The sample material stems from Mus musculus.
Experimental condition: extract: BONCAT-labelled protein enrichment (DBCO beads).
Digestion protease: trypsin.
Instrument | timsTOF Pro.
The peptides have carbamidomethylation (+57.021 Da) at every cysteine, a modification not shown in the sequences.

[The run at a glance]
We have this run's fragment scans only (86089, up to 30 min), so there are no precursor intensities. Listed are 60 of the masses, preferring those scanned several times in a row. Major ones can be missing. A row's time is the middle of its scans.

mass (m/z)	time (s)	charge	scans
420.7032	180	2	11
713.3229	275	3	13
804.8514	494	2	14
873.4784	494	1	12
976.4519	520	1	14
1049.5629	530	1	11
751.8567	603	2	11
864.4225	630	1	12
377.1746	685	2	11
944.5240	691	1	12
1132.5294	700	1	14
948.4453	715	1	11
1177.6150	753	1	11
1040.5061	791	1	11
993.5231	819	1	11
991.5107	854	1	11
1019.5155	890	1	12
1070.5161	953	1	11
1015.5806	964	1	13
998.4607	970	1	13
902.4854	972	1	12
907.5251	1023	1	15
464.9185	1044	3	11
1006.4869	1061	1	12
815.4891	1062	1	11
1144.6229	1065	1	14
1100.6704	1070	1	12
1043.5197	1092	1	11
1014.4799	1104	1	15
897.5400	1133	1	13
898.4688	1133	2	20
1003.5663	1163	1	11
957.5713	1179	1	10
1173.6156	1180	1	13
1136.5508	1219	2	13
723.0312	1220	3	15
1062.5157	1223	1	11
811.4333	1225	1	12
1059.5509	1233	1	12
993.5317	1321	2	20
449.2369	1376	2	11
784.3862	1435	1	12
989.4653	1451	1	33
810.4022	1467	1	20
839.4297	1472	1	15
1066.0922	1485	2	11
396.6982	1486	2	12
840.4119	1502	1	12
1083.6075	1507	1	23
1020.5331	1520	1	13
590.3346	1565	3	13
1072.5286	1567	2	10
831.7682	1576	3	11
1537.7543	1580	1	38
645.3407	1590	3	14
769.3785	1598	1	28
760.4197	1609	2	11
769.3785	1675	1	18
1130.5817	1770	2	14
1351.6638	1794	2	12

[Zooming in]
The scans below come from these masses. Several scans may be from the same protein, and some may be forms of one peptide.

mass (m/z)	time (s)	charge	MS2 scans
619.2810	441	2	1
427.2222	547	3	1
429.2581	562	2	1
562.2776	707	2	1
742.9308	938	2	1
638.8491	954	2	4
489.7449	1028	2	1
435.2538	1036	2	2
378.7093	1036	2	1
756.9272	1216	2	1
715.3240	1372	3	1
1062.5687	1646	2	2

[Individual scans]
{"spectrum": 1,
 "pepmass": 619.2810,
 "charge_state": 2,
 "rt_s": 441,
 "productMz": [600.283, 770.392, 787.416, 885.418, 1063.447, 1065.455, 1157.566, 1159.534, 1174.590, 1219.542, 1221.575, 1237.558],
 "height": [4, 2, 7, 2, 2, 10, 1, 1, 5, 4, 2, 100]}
Shortlist:
  GDYDGIGGRGDR (about even)
Protein: ATP-dependent RNA helicase DDX3X (Ddx3x, Q62167), if the peptide is right
Peak identities: 1237.558 is precursor | 787.416 is y8 | 600.283 is y6-NH3 | 770.392 is y8-NH3 | 885.418 is y9-NH3 | 1063.447 is b11

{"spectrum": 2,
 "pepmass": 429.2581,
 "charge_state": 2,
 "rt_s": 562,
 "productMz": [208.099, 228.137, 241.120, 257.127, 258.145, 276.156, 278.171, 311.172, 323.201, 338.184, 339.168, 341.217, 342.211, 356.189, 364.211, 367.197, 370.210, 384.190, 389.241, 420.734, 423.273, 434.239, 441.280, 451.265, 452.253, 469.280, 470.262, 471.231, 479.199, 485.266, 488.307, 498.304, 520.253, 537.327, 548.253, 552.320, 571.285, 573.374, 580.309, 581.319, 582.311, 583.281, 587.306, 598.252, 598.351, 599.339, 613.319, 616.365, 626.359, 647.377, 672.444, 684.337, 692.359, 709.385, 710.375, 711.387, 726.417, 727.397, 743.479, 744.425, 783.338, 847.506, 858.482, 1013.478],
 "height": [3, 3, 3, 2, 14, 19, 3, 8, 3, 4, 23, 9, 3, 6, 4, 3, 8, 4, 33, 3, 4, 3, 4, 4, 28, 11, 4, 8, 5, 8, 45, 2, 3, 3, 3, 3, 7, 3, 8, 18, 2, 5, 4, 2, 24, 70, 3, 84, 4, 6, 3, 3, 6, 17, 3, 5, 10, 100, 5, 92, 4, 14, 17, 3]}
Shortlist:
  LQQVLEK (almost certain)
Protein: Saccharopine dehydrogenase-like oxidoreductase (Sccpdh, Q8R127)
Peak identities: 727.397 is y6-NH3 | 744.425 is y6 | 616.365 is y5 | 599.339 is y5-NH3 | 488.307 is y4 | 389.241 is y3 | 452.253 is b4-NH3 | 598.351 is y5-H2O | 276.156 is y2 | 258.145 is y2-H2O | 469.280 is b4 | 726.417 is y6-H2O | 341.217 is internal QVL | 370.210 is b3 | 441.280 is a4 | 451.265 is b4-H2O | 470.262 is internal QVLE | 228.137 is internal QV | 342.211 is a3 | 257.127 is internal QQ

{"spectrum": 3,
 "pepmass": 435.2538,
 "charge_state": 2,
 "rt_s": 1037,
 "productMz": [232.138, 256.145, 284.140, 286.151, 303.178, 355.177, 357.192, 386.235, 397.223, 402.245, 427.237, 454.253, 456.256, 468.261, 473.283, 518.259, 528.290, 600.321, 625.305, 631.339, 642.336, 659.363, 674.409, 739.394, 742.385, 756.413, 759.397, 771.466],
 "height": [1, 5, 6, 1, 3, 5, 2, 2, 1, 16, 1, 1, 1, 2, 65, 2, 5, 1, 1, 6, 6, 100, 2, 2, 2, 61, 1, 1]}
Shortlist:
  LPWAVAGR (almost certain)
Protein: Saccharopine dehydrogenase-like oxidoreductase (Sccpdh, Q8R127)
Peak identities: 659.363 is y6 | 473.283 is y5 | 756.413 is y7 | 402.245 is y4 | 642.336 is y6-NH3 | 284.140 is internal PW | 355.177 is internal PWA | 256.145 is internal PW-CO | 303.178 is y3 | 739.394 is y7-NH3 | 468.261 is b4 | 357.192 is internal WAV | 232.138 is y2 | 456.256 is y5-NH3 | 397.223 is b3 | 286.151 is y3-NH3

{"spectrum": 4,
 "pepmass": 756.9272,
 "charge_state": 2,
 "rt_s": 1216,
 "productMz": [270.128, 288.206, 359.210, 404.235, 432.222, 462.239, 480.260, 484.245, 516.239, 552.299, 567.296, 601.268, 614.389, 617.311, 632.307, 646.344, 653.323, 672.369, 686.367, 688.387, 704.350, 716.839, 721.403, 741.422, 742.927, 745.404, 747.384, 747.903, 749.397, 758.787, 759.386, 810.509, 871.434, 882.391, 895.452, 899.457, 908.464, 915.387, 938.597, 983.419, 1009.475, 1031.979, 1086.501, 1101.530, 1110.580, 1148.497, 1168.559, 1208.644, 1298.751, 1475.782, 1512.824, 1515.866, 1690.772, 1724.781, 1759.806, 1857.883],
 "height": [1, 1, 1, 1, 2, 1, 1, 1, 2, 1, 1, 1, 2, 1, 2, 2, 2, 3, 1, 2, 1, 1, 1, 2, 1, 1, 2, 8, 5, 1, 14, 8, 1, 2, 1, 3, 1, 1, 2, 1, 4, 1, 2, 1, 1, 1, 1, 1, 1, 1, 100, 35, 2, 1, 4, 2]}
Shortlist:
  [Formyl]-SVSCLKPVPIVGTK (less likely)
Protein: Saccharopine dehydrogenase-like oxidoreductase (Sccpdh, Q8R127), if the peptide is right
Peak identities: 810.509 is y8 | 899.457 is b8 | 938.597 is y9 | 614.389 is y6 | 1298.751 is y12

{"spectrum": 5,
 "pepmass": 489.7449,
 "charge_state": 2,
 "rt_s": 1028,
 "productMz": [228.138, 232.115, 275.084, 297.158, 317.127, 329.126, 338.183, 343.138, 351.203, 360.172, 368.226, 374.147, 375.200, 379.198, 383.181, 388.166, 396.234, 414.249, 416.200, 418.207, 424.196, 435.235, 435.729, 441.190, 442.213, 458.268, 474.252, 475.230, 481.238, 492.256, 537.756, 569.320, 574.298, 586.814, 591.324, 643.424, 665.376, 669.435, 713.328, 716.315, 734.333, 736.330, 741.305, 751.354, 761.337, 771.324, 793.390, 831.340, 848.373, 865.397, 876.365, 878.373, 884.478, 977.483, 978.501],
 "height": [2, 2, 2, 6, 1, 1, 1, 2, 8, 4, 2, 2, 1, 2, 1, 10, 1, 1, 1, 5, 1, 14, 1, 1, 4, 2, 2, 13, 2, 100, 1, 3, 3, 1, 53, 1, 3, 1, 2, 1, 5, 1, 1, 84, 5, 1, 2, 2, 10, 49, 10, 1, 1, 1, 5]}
Shortlist:
  LNCVGPYR (almost certain)
Protein: Saccharopine dehydrogenase-like oxidoreductase (Sccpdh, Q8R127)
Peak identities: 492.256 is y4 | 751.354 is y6 | 591.324 is y5 | 865.397 is y7 | 435.235 is y3 | 475.230 is y4-NH3 | 388.166 is b3 | 848.373 is y7-NH3 | 418.207 is y3-NH3 | 734.333 is y6-NH3 | 360.172 is a3 | 574.298 is y5-NH3 | 374.147 is internal NCV | 338.183 is y2 | 317.127 is internal CVG

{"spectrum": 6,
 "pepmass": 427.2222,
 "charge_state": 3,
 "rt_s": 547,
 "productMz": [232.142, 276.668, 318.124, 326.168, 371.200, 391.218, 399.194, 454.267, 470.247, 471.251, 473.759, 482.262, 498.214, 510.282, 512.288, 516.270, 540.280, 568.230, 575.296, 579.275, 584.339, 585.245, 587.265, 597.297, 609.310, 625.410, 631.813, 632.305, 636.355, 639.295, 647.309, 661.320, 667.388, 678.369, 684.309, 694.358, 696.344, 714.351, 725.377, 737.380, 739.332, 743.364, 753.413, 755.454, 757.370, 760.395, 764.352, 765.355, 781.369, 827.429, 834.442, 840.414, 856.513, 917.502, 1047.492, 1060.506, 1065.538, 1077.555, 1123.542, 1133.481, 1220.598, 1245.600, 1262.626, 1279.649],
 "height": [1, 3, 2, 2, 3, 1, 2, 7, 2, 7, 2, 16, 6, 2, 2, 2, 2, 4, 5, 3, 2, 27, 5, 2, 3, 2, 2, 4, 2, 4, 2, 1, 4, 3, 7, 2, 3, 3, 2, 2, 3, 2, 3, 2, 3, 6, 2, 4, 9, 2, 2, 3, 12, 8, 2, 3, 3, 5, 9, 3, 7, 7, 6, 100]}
Shortlist:
  RRWPVSYCR (almost certain)
Protein: Saccharopine dehydrogenase-like oxidoreductase (Sccpdh, Q8R127)
Peak identities: 1279.649 is precursor | 585.245 is y4 | 482.262 is b3-NH3 | 781.369 is y6 | 1123.542 is y8 | 684.309 is y5 | 498.214 is y3 | 318.124 is y2-NH3 | 764.352 is y6-NH3

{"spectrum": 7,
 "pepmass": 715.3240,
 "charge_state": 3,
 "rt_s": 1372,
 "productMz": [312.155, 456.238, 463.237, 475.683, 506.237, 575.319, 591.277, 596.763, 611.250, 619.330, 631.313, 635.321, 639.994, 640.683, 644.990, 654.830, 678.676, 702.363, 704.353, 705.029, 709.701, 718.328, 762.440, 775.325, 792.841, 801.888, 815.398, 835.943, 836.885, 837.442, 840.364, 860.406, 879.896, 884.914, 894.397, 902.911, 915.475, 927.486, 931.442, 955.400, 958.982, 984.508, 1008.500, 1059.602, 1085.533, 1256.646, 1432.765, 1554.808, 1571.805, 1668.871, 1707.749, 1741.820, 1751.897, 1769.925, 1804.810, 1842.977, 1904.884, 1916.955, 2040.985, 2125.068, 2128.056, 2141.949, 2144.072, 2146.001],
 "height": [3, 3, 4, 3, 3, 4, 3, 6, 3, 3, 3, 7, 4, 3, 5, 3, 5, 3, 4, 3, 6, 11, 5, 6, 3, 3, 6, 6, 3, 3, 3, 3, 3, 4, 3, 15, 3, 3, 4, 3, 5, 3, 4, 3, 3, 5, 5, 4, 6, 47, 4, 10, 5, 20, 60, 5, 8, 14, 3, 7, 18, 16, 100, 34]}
Shortlist:
  [Gln->pyro-Glu]-QEVPSWLENM[Oxidation]AFEHHYK (highly likely)
Protein: ATP-dependent RNA helicase DDX3X (Ddx3x, Q62167) (or a close relative)
Peak identities: 1804.810 is y14 | 902.911 is y14^2 | 596.763 is y9^2 | 931.442 is y7 | 1707.749 is y13 | 894.397 is y14-NH3^2 | 860.406 is y6 | 840.364 is b14-H2O^2 | 312.155 is a3

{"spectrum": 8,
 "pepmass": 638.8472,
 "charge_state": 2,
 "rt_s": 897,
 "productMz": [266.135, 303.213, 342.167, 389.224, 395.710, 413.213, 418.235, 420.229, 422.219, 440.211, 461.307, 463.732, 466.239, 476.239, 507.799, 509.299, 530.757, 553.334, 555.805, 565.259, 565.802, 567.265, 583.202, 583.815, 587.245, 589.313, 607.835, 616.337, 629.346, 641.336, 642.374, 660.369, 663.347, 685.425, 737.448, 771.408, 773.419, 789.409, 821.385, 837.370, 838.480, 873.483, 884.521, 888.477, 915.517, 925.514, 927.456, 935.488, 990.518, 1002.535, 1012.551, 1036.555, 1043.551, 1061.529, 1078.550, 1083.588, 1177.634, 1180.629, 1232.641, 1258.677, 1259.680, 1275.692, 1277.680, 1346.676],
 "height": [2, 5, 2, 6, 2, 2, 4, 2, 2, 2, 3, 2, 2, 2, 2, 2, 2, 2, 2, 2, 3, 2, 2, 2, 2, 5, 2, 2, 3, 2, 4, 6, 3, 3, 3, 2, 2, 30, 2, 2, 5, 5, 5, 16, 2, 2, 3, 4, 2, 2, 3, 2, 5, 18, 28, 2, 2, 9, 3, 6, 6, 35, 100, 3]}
Shortlist:
  VVW[Trp->Kynurenin]VEEIDKR (about even)
  VVW[Trp->Kynurenin]VEELDKR (about even)
Protein: ATP-dependent RNA helicase DDX3X (Ddx3x, Q62167) (or a close relative)
Peak identities for the leading candidate: 789.409 is y6 | 1078.550 is y8 | 1061.529 is y8-NH3 | 888.477 is y7 | 660.369 is y5 | 303.213 is y2 | 589.313 is y9^2

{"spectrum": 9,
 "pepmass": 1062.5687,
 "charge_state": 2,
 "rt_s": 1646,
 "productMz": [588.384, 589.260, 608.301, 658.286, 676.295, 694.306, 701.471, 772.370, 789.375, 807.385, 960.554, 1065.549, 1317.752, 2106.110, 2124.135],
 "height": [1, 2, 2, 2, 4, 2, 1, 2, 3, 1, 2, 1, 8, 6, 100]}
Shortlist:
  ELNSYSIPFLGSDISVVKR (highly likely)
Protein: Saccharopine dehydrogenase-like oxidoreductase (Sccpdh, Q8R127)
Peak identities: 2124.135 is precursor | 1317.752 is y12 | 676.295 is b6-H2O | 789.375 is b7-H2O | 960.554 is y9 | 694.306 is b6 | 589.260 is b5-H2O | 807.385 is b7 | 701.471 is y6 | 588.384 is y5

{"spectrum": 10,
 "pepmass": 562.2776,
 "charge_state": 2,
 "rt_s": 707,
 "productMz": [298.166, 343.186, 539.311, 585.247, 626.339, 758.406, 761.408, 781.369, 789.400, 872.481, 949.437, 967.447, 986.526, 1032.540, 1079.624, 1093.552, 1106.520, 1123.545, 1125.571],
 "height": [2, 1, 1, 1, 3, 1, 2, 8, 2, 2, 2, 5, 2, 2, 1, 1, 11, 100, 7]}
Against scan 6, the neutral mass is about 156.10 Da lighter. The peaks in common include scan 6's y4 and y6. Moved by the same mass: that scan's y8 to 967.447 (y7 here).
Shortlist:
  RWPVSYCR (almost certain)
Protein: Saccharopine dehydrogenase-like oxidoreductase (Sccpdh, Q8R127)
Peak identities: 1123.545 is precursor | 781.369 is y6 | 967.447 is y7 | 626.339 is b5 | 789.400 is b6 | 949.437 is b7 | 761.408 is a6 | 539.311 is b4 | 585.247 is y4 | 343.186 is b2

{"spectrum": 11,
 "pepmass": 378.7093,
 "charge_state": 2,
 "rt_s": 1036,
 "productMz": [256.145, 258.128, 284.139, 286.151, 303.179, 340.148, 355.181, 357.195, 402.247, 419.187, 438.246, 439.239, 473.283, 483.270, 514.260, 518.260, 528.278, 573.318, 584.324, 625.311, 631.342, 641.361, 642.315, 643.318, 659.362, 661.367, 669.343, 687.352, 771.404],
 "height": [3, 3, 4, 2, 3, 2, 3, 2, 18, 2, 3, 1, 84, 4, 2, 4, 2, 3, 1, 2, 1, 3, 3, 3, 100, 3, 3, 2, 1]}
Compared with scan 3, this peptide measures about 113.09 Da lighter. Recurring here: that scan's y3, y4, y5 and y6. Moved by the same mass: scan 3's b3 to 284.139 (b2 here), b4 to 355.181 (b3 here).
Shortlist:
  PWAVAGR (highly likely)
Protein: Saccharopine dehydrogenase-like oxidoreductase (Sccpdh, Q8R127)
Peak identities: 659.362 is y6 | 473.283 is y5 | 402.247 is y4 | 284.139 is b2 | 256.145 is a2 | 303.179 is y3 | 355.181 is b3 | 286.151 is y3-NH3 | 357.195 is internal WAV

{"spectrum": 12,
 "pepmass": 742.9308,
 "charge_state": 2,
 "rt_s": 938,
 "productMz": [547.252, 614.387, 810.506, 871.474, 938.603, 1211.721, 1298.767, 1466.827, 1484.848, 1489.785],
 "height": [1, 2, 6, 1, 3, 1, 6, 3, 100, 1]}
Shortlist:
  SVSCLKPVPIVGTK (highly likely)
Protein: Saccharopine dehydrogenase-like oxidoreductase (Sccpdh, Q8R127)
Peak identities: 1484.848 is precursor | 810.506 is y8 | 1298.767 is y12 | 938.603 is y9 | 614.387 is y6 | 1211.721 is y11 | 871.474 is b8 | 547.252 is b5

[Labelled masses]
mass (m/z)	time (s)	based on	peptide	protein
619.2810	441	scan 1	GDYDGIGGRGDR (uncertain)	Ddx3x, if the peptide is right
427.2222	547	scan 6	RRWPVSYCR	Sccpdh
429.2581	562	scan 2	LQQVLEK	Sccpdh
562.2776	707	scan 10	RWPVSYCR	Sccpdh
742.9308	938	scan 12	SVSCLKPVPIVGTK	Sccpdh
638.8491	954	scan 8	VVW[Trp->Kynurenin]VEEIDKR (I or L uncertain)	Ddx3x (or a close relative)
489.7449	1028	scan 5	LNCVGPYR	Sccpdh
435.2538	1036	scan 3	LPWAVAGR	Sccpdh
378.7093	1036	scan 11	PWAVAGR	Sccpdh
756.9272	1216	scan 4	[Formyl]-SVSCLKPVPIVGTK (only a guess)	Sccpdh, if the peptide is right
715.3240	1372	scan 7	[Gln->pyro-Glu]-QEVPSWLENM[Oxidation]AFEHHYK	Ddx3x (or a close relative)
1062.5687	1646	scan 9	ELNSYSIPFLGSDISVVKR	Sccpdh

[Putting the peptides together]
- Scans 2, 3, 5, 6, 9, 10, 11 and 12: 8 peptides of Saccharopine dehydrogenase-like oxidoreductase (Sccpdh, Q8R127). These scans cover residues 40-47, 52-58, 96-103, 215-228 and 231-258 of its 429 residues. Scan 4 may belong here too.
- Scans 7 and 8: 2 peptides of ATP-dependent RNA helicase DDX3X (Ddx3x, Q62167). These scans cover residues 419-428 and 565-581 of its 662 residues. Each could also come from a close relative. Scan 1 may belong here too.